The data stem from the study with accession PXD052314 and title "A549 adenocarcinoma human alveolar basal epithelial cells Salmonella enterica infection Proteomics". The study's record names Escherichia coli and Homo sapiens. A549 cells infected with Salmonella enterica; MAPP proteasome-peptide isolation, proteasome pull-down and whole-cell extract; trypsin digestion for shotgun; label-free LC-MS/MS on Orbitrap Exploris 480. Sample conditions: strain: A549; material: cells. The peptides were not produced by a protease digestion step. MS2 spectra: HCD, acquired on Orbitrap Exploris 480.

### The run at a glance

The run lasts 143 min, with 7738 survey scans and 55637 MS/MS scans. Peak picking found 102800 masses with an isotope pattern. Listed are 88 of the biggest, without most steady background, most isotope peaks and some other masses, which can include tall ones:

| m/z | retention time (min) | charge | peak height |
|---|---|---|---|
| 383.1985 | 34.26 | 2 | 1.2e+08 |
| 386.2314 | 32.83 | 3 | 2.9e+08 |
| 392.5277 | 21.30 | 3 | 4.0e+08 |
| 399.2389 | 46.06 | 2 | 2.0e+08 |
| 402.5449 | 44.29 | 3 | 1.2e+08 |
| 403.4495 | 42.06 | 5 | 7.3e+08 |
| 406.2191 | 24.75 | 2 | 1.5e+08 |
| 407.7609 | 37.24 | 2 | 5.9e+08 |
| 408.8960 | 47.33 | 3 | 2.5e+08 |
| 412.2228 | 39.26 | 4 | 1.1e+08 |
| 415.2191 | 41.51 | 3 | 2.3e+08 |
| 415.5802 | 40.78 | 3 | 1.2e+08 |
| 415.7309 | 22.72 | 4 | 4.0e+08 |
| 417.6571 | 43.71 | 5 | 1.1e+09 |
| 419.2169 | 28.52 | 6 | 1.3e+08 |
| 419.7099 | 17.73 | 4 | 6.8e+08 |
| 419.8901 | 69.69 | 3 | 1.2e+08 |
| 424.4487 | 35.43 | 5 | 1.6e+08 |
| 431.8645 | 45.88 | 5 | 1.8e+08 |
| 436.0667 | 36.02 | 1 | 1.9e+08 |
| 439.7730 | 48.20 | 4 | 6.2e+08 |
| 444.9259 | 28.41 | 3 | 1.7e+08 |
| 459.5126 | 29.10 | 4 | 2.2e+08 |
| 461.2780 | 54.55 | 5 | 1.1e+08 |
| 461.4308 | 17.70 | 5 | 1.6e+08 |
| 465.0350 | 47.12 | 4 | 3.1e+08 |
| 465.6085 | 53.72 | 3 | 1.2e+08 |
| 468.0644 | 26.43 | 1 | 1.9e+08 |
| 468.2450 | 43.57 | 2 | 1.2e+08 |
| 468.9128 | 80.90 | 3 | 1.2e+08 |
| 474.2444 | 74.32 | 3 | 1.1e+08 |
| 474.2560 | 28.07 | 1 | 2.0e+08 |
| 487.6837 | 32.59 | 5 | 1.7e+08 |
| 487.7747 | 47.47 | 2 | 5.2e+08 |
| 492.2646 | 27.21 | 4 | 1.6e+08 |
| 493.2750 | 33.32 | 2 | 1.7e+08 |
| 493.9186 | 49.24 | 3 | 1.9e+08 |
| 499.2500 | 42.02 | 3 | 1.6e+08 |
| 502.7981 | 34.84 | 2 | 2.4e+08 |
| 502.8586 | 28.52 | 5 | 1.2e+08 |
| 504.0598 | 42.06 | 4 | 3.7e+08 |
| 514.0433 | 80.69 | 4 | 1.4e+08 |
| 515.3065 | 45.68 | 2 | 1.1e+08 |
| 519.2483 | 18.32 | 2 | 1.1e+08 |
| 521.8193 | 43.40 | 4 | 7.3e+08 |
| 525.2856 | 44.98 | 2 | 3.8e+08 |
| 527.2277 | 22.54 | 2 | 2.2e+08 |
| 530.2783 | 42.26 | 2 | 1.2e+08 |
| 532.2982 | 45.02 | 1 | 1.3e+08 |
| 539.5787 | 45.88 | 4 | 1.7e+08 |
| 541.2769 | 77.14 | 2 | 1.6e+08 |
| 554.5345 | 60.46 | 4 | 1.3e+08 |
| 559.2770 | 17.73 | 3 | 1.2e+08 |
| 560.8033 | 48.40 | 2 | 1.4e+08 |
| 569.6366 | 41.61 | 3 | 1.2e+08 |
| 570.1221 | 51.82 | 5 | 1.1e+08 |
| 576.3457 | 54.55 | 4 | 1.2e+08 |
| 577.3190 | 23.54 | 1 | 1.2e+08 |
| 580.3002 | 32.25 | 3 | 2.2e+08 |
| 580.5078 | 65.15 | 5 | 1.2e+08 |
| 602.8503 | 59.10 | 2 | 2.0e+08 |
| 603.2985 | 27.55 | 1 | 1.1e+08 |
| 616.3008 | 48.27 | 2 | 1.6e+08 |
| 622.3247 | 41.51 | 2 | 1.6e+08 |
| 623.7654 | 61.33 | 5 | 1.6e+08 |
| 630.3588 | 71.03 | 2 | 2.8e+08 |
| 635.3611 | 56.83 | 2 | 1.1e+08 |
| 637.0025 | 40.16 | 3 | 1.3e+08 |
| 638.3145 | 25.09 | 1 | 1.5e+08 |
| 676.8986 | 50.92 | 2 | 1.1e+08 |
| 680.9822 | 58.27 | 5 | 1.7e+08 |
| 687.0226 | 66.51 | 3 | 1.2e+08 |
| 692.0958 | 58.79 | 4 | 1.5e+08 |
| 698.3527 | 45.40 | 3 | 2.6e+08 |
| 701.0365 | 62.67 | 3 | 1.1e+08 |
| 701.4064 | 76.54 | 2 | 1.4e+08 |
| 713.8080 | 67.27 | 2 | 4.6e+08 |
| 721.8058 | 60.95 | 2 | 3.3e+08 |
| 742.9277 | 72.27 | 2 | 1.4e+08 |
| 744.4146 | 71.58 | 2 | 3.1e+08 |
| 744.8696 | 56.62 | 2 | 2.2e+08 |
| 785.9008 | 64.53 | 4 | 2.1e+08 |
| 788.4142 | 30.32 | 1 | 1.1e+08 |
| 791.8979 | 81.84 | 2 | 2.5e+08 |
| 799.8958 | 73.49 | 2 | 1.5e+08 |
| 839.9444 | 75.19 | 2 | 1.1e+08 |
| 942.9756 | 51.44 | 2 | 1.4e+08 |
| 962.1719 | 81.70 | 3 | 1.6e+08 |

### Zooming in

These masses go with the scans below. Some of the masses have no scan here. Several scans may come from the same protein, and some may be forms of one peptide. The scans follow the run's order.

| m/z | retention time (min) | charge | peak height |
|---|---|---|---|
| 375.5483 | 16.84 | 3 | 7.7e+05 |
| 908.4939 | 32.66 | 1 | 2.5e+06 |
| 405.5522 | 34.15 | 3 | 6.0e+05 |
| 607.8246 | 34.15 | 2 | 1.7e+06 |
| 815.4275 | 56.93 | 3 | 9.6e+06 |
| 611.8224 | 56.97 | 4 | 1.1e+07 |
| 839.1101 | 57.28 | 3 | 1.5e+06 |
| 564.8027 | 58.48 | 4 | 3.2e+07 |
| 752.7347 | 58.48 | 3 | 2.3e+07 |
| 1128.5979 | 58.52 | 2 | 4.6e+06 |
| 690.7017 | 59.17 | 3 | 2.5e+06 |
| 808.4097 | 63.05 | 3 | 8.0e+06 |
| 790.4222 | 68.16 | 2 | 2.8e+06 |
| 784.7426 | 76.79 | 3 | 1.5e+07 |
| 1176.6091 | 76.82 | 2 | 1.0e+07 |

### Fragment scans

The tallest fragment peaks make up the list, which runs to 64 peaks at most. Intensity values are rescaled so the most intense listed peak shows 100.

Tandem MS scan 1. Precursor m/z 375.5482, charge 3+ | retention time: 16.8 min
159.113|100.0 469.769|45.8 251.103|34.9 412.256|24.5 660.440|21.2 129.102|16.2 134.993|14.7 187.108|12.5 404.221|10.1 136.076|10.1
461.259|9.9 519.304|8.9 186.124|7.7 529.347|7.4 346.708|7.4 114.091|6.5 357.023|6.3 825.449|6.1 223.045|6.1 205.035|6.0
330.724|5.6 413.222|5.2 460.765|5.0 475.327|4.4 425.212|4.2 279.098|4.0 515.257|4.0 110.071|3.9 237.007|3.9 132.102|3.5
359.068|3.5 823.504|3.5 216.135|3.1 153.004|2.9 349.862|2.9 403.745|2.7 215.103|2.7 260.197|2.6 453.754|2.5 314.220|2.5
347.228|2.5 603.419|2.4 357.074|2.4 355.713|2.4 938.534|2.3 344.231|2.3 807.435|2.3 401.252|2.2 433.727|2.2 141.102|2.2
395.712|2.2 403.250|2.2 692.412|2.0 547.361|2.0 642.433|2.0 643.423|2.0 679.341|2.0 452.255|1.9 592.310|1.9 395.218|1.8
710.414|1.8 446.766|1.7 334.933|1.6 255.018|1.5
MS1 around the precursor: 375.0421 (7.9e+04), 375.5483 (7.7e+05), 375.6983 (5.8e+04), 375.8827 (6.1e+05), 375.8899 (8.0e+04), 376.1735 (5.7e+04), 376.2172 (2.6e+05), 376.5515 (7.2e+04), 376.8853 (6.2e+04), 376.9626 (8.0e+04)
Sequence: SVDYGKKSKL 99%
From: Tubulin alpha-1B chain (TUBA1B, P68363) (or a close relative)
Fragment annotation: 159.11 [a2] | 469.77 [y8^2] | 251.10 [internal DY-CO] | 412.26 [y7^2] | 660.44 [y6] | 187.11 [b2] | 136.08 [imm. Y] | 461.26 [y8-NH3^2] | 519.30 [y9^2] | 186.12 [internal GK] | 114.09 [y1-H2O] | 330.72 [y6^2] | 460.77 [y8-H2O^2] | 475.33 [y4] | 279.10 [internal DY] | 132.10 [y1] | 823.50 [y7] | 216.14 [internal KS] | 403.75 [y7-NH3^2] | 215.10 [internal VD] | 260.20 [y2] | 314.22 [internal GKK] | 347.23 [y3] | 603.42 [y5] | 938.53 [y8] | 344.23 [internal KKS] | 401.25 [internal GKKS] | 403.25 [y7-H2O^2] | 642.43 [y6-H2O]

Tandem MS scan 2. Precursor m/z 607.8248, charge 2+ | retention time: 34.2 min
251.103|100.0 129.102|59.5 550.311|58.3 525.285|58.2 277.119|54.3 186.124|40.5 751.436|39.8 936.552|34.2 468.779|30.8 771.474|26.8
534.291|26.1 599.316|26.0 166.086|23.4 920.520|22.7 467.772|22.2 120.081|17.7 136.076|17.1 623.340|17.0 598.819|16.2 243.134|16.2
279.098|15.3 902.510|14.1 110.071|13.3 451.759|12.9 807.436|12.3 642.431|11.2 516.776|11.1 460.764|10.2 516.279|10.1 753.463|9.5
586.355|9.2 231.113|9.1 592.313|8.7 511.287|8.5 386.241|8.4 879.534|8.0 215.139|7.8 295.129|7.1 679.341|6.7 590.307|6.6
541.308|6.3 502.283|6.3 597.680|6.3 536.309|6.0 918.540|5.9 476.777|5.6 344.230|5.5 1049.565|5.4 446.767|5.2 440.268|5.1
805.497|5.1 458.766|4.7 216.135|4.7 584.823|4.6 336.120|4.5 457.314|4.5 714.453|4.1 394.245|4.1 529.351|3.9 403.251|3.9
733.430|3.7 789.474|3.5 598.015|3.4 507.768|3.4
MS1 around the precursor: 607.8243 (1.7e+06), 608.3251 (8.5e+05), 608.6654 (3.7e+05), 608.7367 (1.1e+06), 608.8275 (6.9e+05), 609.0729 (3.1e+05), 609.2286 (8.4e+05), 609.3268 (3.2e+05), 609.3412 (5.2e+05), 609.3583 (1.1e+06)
Sequence: DYGKKSKLEF 99%
From: Tubulin alpha-1B chain (TUBA1B, P68363) (or a close relative)
Fragment annotation: 251.10 [a2] | 550.31 [y9^2] | 525.29 [b9^2] | 277.12 [y2-H2O] | 186.12 [internal GK] | 751.44 [y6] | 936.55 [y8] | 468.78 [y8^2] | 599.32 [precursor-NH3^2] | 166.09 [y1] | 920.52 [b8] | 120.08 [imm. F] | 136.08 [imm. Y] | 623.34 [y5] | 598.82 [precursor-H2O^2] | 243.13 [internal LE] | 279.10 [b2] | 902.51 [b8-H2O] | 451.76 [b8-H2O^2] | 807.44 [b7] | 516.78 [b9-NH3^2] | 460.76 [b8^2] | 516.28 [b9-H2O^2] | 592.31 [b5] | 879.53 [y7] | 215.14 [internal LE-CO] | 295.13 [y2] | 679.34 [b6] | 541.31 [y9-H2O^2] | 536.31 [y4] | 918.54 [y8-H2O] | 344.23 [internal KKS] | 1049.57 [b9] | 440.27 [y7^2] | 216.14 [internal KS] | 336.12 [b3] | 457.31 [internal KSKL] | 733.43 [y6-H2O]

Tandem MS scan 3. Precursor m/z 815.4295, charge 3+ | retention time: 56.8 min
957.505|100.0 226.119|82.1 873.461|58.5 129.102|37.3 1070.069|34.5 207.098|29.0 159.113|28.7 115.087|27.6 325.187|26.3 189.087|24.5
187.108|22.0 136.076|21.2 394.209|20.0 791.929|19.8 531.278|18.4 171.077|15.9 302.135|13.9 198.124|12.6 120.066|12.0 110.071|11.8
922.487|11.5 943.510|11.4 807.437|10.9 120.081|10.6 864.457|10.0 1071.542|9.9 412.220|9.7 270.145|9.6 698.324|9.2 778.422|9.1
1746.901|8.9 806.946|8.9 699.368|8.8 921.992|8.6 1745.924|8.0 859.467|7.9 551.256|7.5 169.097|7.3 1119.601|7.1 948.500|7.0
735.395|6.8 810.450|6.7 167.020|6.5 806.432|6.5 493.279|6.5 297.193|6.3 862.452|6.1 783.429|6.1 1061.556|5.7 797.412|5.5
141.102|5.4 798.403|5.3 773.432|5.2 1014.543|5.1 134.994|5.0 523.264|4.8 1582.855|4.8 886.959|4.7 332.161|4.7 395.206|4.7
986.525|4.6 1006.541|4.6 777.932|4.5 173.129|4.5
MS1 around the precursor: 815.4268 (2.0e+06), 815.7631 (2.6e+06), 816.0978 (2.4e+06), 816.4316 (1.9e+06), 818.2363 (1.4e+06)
Sequence: SVDYGKKSKLEFSIYPAPQVST 99%
From: Tubulin alpha-1B chain (TUBA1B, P68363) (or a close relative)
Fragment annotation: 957.51 [b17^2] | 226.12 [internal PQ] | 873.46 [b15^2] | 1070.07 [b19^2] | 207.10 [y2] | 159.11 [a2] | 325.19 [internal PQV] | 189.09 [y2-H2O] | 187.11 [b2] | 136.08 [imm. Y] | 394.21 [internal PAPQ] | 791.93 [b14^2] | 531.28 [y5] | 302.14 [b3] | 198.12 [internal PQ-CO] | 120.07 [y1] | 922.49 [b16^2 13C] | 120.08 [imm. F] | 864.46 [b15-H2O^2] | 412.22 [internal PQVS] | 778.42 [b7] | 699.37 [y7] | 921.99 [b16^2] | 1745.92 [b15] | 169.10 [b2-H2O] | 1119.60 [b20^2] | 948.50 [b17-H2O^2] | 735.40 [b13^2] | 493.28 [internal PAPQV] | 1061.56 [b19-NH3^2] | 1582.86 [b14] | 332.16 [internal YPA]

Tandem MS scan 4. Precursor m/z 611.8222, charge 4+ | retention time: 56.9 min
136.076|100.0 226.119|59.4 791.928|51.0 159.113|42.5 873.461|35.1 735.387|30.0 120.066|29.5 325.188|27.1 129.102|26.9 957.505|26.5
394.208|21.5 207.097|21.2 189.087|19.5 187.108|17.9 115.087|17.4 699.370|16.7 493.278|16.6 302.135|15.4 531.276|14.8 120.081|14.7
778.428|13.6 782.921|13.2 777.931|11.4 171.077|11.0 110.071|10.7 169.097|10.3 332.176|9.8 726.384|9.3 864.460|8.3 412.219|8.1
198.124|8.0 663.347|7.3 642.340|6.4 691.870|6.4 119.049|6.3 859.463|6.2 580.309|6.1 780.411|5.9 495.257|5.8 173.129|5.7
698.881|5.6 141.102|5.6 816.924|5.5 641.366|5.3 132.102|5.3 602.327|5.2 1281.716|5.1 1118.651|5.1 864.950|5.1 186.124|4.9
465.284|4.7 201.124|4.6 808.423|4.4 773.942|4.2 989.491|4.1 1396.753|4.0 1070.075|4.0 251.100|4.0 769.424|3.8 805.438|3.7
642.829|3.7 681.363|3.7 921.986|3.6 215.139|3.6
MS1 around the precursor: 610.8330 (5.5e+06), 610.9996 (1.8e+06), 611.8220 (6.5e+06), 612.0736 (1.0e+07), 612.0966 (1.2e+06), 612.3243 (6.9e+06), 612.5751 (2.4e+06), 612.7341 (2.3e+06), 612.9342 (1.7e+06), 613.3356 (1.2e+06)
Same neutral mass as scan 3, in a different charge state and at about the same time. Recurring here: that scan's b14^2, b15^2, b16^2, b17^2, y1, y2, y5 and y7.
Sequence: SVDYGKKSKLEFSIYPAPQVST 99%
From: Tubulin alpha-1B chain (TUBA1B, P68363) (or a close relative)
Fragment annotation: 136.08 [imm. Y] | 226.12 [internal PQ] | 791.93 [b14^2] | 159.11 [a2] | 873.46 [b15^2] | 735.39 [b13^2] | 120.07 [y1] | 325.19 [internal PQV] | 957.51 [b17^2] | 394.21 [internal PAPQ] | 207.10 [y2] | 189.09 [y2-H2O] | 187.11 [b2] | 699.37 [y7] | 493.28 [internal PAPQV] | 302.14 [b3] | 531.28 [y5] | 120.08 [imm. F] | 782.92 [b14-H2O^2] | 169.10 [b2-H2O] | 726.38 [b13-H2O^2] | 864.46 [b15-H2O^2] | 412.22 [internal PQVS] | 198.12 [internal PQ-CO] | 691.87 [b12^2] | 580.31 [internal PAPQVS] | 173.13 [internal SI-CO] | 864.95 [b15-NH3^2] | 186.12 [internal GK] | 201.12 [internal SI] | 681.36 [y7-H2O] | 921.99 [b16^2]

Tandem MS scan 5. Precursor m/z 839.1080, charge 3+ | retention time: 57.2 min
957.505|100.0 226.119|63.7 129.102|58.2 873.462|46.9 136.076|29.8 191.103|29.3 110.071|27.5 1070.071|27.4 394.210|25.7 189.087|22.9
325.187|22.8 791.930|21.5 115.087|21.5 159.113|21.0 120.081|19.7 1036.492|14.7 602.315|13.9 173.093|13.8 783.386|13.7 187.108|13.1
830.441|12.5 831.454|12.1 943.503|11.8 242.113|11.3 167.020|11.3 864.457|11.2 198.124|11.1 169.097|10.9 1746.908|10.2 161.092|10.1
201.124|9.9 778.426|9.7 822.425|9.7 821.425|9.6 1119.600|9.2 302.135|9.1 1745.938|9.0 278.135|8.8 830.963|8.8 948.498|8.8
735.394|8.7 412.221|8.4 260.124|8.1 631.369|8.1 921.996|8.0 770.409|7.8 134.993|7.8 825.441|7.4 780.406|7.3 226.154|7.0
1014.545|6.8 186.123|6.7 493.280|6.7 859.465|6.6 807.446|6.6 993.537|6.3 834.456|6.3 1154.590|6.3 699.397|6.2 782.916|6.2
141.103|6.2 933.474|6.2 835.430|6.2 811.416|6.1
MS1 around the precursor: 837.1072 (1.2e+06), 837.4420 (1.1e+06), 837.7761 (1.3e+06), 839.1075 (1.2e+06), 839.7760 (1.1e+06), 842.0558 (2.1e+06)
Relative to scan 3, this peptide measures about 71.04 Da heavier. Shared peaks include scan 3's b13^2, b14^2, b15, b15^2, b16^2, b17^2, b19^2 and b20^2. Shifted by that mass: scan 3's y1 to 191.10 (y2 here), y2 to 278.14 (y3 here), y5 to 602.32 (y6 here), y7 to 770.41 (y8 here).
Sequence: SVDYGKKSKLEFSIYPAPQVSTA 99%
From: Tubulin alpha-1B chain (TUBA1B, P68363) (or a close relative)
Fragment annotation: 957.51 [b17^2] | 226.12 [internal PQ] | 873.46 [b15^2] | 136.08 [imm. Y] | 191.10 [y2] | 1070.07 [b19^2] | 394.21 [internal PAPQ] | 189.09 [internal ST] | 325.19 [internal PQV] | 791.93 [b14^2] | 159.11 [a2] | 120.08 [imm. F] | 602.32 [y6] | 173.09 [y2-H2O] | 187.11 [b2] | 864.46 [b15-H2O^2] | 198.12 [internal PQ-CO] | 169.10 [b2-H2O] | 161.09 [internal ST-CO] | 201.12 [internal SI] | 1119.60 [b20^2] | 302.14 [b3] | 1745.94 [b15] | 278.14 [y3] | 948.50 [b17-H2O^2] | 735.39 [b13^2] | 412.22 [internal PQVS] | 260.12 [y3-H2O] | 922.00 [b16^2] | 770.41 [y8] | 186.12 [internal GK] | 493.28 [internal PAPQV] | 993.54 [b9] | 1154.59 [b21-NH3^2] | 782.92 [b14-H2O^2] | 933.47 [y9]

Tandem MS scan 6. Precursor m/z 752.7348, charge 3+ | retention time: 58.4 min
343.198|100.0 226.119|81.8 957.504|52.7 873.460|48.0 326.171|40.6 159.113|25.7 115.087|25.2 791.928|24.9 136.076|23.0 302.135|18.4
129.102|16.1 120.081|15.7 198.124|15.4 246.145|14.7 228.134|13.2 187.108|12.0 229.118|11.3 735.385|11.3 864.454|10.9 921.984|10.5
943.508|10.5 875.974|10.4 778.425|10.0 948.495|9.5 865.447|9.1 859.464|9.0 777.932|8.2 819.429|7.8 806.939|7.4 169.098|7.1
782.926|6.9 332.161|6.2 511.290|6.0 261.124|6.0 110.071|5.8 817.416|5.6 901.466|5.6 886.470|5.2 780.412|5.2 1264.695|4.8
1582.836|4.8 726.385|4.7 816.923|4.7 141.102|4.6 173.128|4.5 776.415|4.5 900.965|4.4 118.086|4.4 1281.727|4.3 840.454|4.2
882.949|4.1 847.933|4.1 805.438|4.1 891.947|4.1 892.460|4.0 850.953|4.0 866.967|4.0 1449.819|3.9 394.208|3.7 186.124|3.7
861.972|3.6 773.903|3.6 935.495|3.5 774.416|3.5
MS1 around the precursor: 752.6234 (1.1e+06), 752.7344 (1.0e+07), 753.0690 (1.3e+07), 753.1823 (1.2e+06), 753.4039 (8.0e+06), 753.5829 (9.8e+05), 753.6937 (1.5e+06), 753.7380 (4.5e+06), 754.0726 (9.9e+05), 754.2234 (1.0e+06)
Relative to scan 4, the neutral mass is about 188.08 Da lighter. The peaks in common include scan 4's b2, b3, b13^2, b14^2, b15^2, b16^2 and b17^2. Shifted by that mass: scan 4's y5 to 343.20 (y3 here), y7 to 511.29 (y5 here).
Sequence: SVDYGKKSKLEFSIYPAPQV 99%
From: Tubulin alpha-1B chain (TUBA1B, P68363) (or a close relative)
Fragment annotation: 343.20 [y3] | 226.12 [internal PQ] | 957.50 [b17^2] | 873.46 [b15^2] | 326.17 [y3-NH3] | 159.11 [a2] | 791.93 [b14^2] | 136.08 [imm. Y] | 302.14 [b3] | 120.08 [imm. F] | 198.12 [internal PQ-CO] | 246.15 [y2] | 228.13 [y2-H2O] | 187.11 [b2] | 229.12 [y2-NH3] | 735.39 [b13^2] | 864.45 [b15-H2O^2] | 921.98 [b16^2] | 948.50 [b17-H2O^2] | 865.45 [b8] | 169.10 [b2-H2O] | 782.93 [b14-H2O^2] | 332.16 [internal YPA] | 511.29 [y5] | 261.12 [internal YP] | 1582.84 [b14] | 726.39 [b13-H2O^2] | 118.09 [y1] | 394.21 [internal PAPQ] | 186.12 [internal GK]

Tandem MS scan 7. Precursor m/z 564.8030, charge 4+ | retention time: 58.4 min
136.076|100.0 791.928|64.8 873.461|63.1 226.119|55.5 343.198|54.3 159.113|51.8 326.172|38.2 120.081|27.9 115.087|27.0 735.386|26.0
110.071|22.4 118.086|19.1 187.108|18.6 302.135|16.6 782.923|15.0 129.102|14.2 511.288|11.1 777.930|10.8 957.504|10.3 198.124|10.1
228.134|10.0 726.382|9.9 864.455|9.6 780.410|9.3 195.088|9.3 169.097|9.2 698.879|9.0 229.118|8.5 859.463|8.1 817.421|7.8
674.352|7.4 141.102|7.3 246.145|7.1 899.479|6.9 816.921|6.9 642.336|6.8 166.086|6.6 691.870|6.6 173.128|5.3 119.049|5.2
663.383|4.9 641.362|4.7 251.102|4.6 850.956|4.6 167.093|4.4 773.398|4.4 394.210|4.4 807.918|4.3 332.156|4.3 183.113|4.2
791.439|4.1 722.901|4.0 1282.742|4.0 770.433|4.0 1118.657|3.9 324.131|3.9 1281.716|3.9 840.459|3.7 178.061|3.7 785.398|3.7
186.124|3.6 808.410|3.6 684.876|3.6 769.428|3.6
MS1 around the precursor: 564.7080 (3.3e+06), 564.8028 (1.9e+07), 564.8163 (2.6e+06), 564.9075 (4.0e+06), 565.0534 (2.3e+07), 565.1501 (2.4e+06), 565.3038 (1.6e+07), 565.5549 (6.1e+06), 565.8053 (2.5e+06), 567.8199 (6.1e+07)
Same neutral mass as scan 6, at another charge and at about the same time. Shared peaks include scan 6's b13^2, b14^2, b15^2, b17^2, y1, y2, y3 and y5.
Sequence: SVDYGKKSKLEFSIYPAPQV 90%
From: Tubulin alpha-1B chain (TUBA1B, P68363) (or a close relative)
Fragment annotation: 136.08 [imm. Y] | 791.93 [b14^2] | 873.46 [b15^2] | 226.12 [internal PQ] | 343.20 [y3] | 159.11 [a2] | 326.17 [y3-NH3] | 120.08 [imm. F] | 735.39 [b13^2] | 118.09 [y1] | 187.11 [b2] | 302.14 [b3] | 782.92 [b14-H2O^2] | 511.29 [y5] | 957.50 [b17^2] | 198.12 [internal PQ-CO] | 228.13 [y2-H2O] | 726.38 [b13-H2O^2] | 864.46 [b15-H2O^2] | 169.10 [b2-H2O] | 229.12 [y2-NH3] | 674.35 [y6] | 246.15 [y2] | 691.87 [b12^2] | 394.21 [internal PAPQ] | 186.12 [internal GK]

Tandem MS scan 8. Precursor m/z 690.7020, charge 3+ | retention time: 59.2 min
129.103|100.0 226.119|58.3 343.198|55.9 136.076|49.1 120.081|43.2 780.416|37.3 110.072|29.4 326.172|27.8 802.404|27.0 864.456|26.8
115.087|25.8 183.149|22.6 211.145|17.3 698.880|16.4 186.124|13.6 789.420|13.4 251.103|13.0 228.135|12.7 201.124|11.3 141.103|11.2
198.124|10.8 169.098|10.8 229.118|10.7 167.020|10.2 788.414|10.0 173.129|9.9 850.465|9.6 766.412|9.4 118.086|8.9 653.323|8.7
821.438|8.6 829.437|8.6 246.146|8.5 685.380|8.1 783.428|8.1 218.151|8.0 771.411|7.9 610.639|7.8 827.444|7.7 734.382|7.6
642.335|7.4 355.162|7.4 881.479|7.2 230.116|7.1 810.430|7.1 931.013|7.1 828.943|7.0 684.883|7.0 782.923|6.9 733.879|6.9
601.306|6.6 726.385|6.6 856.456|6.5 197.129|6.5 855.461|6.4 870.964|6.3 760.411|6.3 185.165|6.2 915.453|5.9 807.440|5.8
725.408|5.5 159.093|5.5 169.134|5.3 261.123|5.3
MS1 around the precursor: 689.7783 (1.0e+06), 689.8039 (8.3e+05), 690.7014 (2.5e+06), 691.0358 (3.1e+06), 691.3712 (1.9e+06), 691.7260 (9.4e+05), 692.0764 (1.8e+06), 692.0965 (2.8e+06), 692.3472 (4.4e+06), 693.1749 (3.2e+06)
Relative to scan 6, this peptide measures about 186.10 Da lighter. The peaks in common include that scan's y1, y2 and y3. Moved by the same mass, divided by the ion's charge: that scan's b13^2 to 642.34 (b11^2 here), b14^2 to 698.88 (b12^2 here), b15^2 to 780.42 (b13^2 here), b16^2 to 828.94 (b14^2 here), b17^2 to 864.46 (b15^2 here).
Sequence: DYGKKSKLEFSIYPAPQV 90%
From: Tubulin alpha-1B chain (TUBA1B, P68363) (or a close relative)
Fragment annotation: 343.20 [y3] | 136.08 [imm. Y] | 120.08 [imm. F] | 780.42 [b13^2] | 326.17 [y3-NH3] | 864.46 [b15^2] | 698.88 [b12^2] | 789.42 [b7-H2O] | 251.10 [a2] | 228.14 [y2-H2O] | 229.12 [y2-NH3] | 118.09 [y1] | 829.44 [b14^2 13C] | 246.15 [y2] | 771.41 [b13-H2O^2] | 642.34 [b11^2] | 828.94 [b14^2] | 856.46 [y8-H2O] | 855.46 [b15-H2O^2] | 807.44 [b7]

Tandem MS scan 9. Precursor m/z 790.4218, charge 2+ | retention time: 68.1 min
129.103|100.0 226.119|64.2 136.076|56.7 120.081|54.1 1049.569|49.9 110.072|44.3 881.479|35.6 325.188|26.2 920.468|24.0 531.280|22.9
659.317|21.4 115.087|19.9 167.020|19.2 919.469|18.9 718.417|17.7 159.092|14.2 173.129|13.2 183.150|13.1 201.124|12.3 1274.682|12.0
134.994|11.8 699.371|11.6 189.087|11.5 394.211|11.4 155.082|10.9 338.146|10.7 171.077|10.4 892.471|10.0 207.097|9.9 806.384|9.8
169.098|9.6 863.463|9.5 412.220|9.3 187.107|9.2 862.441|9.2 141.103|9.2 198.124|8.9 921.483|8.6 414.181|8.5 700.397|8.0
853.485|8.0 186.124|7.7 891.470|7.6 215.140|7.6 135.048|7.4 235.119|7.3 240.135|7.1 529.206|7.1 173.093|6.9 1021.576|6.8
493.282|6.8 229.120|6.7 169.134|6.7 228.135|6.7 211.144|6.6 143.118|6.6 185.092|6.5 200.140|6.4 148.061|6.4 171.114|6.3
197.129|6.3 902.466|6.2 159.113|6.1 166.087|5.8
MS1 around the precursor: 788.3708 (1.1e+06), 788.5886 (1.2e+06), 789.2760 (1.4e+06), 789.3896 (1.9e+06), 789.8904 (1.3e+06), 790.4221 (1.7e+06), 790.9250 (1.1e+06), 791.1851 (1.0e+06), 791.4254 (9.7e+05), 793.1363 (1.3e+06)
Relative to scan 4, this peptide measures about 864.43 Da lighter. Shared peaks include that scan's y2, y5 and y7.
Sequence: KLEFSIYPAPQVST 90%
From: Tubulin alpha-1B chain (TUBA1B, P68363) (or a close relative)
Fragment annotation: 136.08 [imm. Y] | 120.08 [imm. F] | 1049.57 [b9] | 881.48 [b7] | 325.19 [internal PQV] | 531.28 [y5] | 718.42 [b6] | 1274.68 [b11] | 699.37 [y7] | 189.09 [y2-H2O] | 394.21 [internal PAPQ] | 207.10 [y2] | 863.46 [b7-H2O] | 412.22 [internal PQVS] | 862.44 [y8] | 853.49 [a7] | 1021.58 [a9] | 493.28 [internal PAPQV]

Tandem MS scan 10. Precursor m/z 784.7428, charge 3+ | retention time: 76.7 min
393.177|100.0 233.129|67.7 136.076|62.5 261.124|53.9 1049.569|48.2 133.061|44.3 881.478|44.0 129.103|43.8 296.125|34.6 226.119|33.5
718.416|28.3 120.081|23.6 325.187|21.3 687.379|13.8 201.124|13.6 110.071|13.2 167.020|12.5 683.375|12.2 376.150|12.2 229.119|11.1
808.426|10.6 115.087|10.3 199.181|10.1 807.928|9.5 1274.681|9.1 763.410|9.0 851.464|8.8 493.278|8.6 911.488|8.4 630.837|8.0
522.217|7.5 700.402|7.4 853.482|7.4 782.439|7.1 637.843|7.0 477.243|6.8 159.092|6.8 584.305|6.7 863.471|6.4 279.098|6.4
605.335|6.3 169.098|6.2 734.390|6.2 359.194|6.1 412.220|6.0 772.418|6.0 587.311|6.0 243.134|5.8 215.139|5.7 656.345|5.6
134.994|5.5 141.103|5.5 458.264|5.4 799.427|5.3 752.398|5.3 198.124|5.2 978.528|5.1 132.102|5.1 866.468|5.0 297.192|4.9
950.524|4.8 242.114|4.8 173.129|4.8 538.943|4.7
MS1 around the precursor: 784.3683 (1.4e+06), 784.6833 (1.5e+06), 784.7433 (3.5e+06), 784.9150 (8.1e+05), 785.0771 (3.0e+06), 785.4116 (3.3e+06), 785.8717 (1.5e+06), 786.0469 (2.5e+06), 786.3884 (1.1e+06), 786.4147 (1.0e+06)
Relative to scan 9, this peptide measures about 772.38 Da heavier. The peaks in common include scan 9's b6, b7, b9 and b11.
Sequence: KLEFSIYPAPQVSTAVVEPYN 99%
From: Tubulin alpha-1B chain (TUBA1B, P68363) (or a close relative)
Fragment annotation: 393.18 [y3] | 233.13 [internal YP-CO] | 136.08 [imm. Y] | 261.12 [internal YP] | 1049.57 [b9] | 133.06 [y1] | 881.48 [b7] | 296.13 [y2] | 226.12 [internal PQ] | 718.42 [b6] | 120.08 [imm. F] | 325.19 [internal PQV] | 687.38 [b12^2] | 201.12 [internal SI] | 376.15 [y3-NH3] | 229.12 [internal VE] | 808.43 [b15-NH3^2] | 807.93 [b15-H2O^2] | 1274.68 [b11] | 493.28 [internal PAPQV] | 522.22 [y4] | 700.40 [b6-H2O] | 853.48 [a7] | 637.84 [b11^2] | 584.31 [internal PQVSTA] | 863.47 [b7-H2O] | 279.10 [y2-NH3] | 605.34 [b5] | 169.10 [internal PA] | 359.19 [internal VSTA] | 412.22 [internal PQVS] | 772.42 [b14-H2O^2] | 243.13 [internal LE] | 215.14 [internal LE-CO] | 141.10 [internal PA-CO] | 198.12 [internal PQ-CO] | 978.53 [b8] | 866.47 [b16^2] | 173.13 [internal SI-CO]

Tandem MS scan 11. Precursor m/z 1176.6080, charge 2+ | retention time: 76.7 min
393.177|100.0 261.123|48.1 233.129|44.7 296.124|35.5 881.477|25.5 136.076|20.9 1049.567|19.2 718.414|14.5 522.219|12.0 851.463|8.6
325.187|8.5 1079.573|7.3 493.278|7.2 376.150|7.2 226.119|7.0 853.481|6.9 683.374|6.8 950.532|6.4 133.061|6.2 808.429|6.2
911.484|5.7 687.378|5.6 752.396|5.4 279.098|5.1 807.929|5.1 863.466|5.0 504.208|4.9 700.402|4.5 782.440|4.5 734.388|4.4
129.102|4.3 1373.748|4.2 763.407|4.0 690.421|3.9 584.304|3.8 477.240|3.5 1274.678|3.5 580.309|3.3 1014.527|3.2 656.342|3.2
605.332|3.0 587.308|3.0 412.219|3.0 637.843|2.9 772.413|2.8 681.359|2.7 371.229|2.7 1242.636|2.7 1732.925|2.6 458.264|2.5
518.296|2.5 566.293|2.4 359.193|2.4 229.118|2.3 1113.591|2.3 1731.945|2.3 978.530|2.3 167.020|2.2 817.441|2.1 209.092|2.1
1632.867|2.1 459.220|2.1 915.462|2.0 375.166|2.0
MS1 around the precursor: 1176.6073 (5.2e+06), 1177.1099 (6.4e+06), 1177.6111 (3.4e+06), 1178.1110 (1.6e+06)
Same neutral mass as scan 10, at another charge and at about the same time. The peaks in common include scan 10's b9, b11, b11^2, b12^2, y1, y2, y3 and y4.
Sequence: KLEFSIYPAPQVSTAVVEPYN 99%
From: Tubulin alpha-1B chain (TUBA1B, P68363) (or a close relative)
Fragment annotation: 393.18 [y3] | 261.12 [internal YP] | 233.13 [internal YP-CO] | 296.12 [y2] | 881.48 [b7] | 136.08 [imm. Y] | 1049.57 [b9] | 718.41 [b6] | 522.22 [y4] | 325.19 [internal PQV] | 493.28 [internal PAPQV] | 376.15 [y3-NH3] | 226.12 [internal PQ] | 853.48 [a7] | 950.53 [a8] | 133.06 [y1] | 808.43 [b15-NH3^2] | 687.38 [b12^2] | 279.10 [y2-NH3] | 807.93 [b15-H2O^2] | 863.47 [b7-H2O] | 504.21 [y4-H2O] | 700.40 [b6-H2O] | 1373.75 [b12] | 690.42 [a6] | 584.30 [internal PQVSTA] | 1274.68 [b11] | 580.31 [internal PAPQVS] | 605.33 [b5] | 412.22 [internal PQVS] | 637.84 [b11^2] | 772.41 [b14-H2O^2] | 371.23 [b3] | 518.30 [b4] | 359.19 [internal VSTA] | 229.12 [internal VE] | 1731.95 [b16] | 978.53 [b8] | 1632.87 [b15] | 375.17 [y3-H2O]

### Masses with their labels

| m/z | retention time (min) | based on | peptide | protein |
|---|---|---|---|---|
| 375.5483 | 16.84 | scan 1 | SVDYGKKSKL | TUBA1B (or a close relative) |
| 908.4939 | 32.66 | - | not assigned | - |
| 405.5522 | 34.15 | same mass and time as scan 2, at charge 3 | DYGKKSKLEF | TUBA1B (or a close relative) |
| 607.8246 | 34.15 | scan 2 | DYGKKSKLEF | TUBA1B (or a close relative) |
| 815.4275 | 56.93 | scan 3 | SVDYGKKSKLEFSIYPAPQVST | TUBA1B (or a close relative) |
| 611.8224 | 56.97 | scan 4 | SVDYGKKSKLEFSIYPAPQVST | TUBA1B (or a close relative) |
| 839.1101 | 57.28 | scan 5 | SVDYGKKSKLEFSIYPAPQVSTA | TUBA1B (or a close relative) |
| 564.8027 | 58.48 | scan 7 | SVDYGKKSKLEFSIYPAPQV | TUBA1B (or a close relative) |
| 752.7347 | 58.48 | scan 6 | SVDYGKKSKLEFSIYPAPQV | TUBA1B (or a close relative) |
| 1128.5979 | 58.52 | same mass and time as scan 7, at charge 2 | SVDYGKKSKLEFSIYPAPQV | TUBA1B (or a close relative) |
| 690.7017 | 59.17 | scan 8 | DYGKKSKLEFSIYPAPQV | TUBA1B (or a close relative) |
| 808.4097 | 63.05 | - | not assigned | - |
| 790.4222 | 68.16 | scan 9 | KLEFSIYPAPQVST | TUBA1B (or a close relative) |
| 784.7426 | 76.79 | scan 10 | KLEFSIYPAPQVSTAVVEPYN | TUBA1B (or a close relative) |
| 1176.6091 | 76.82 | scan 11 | KLEFSIYPAPQVSTAVVEPYN | TUBA1B (or a close relative) |

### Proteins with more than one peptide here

- Scans 1, 2, 3, 4, 5, 6, 7, 8, 9, 10 and 11: 8 peptides of Tubulin alpha-1B chain (TUBA1B, P68363). These scans cover residues 158-186 of its 451 residues. Each could also come from a close relative.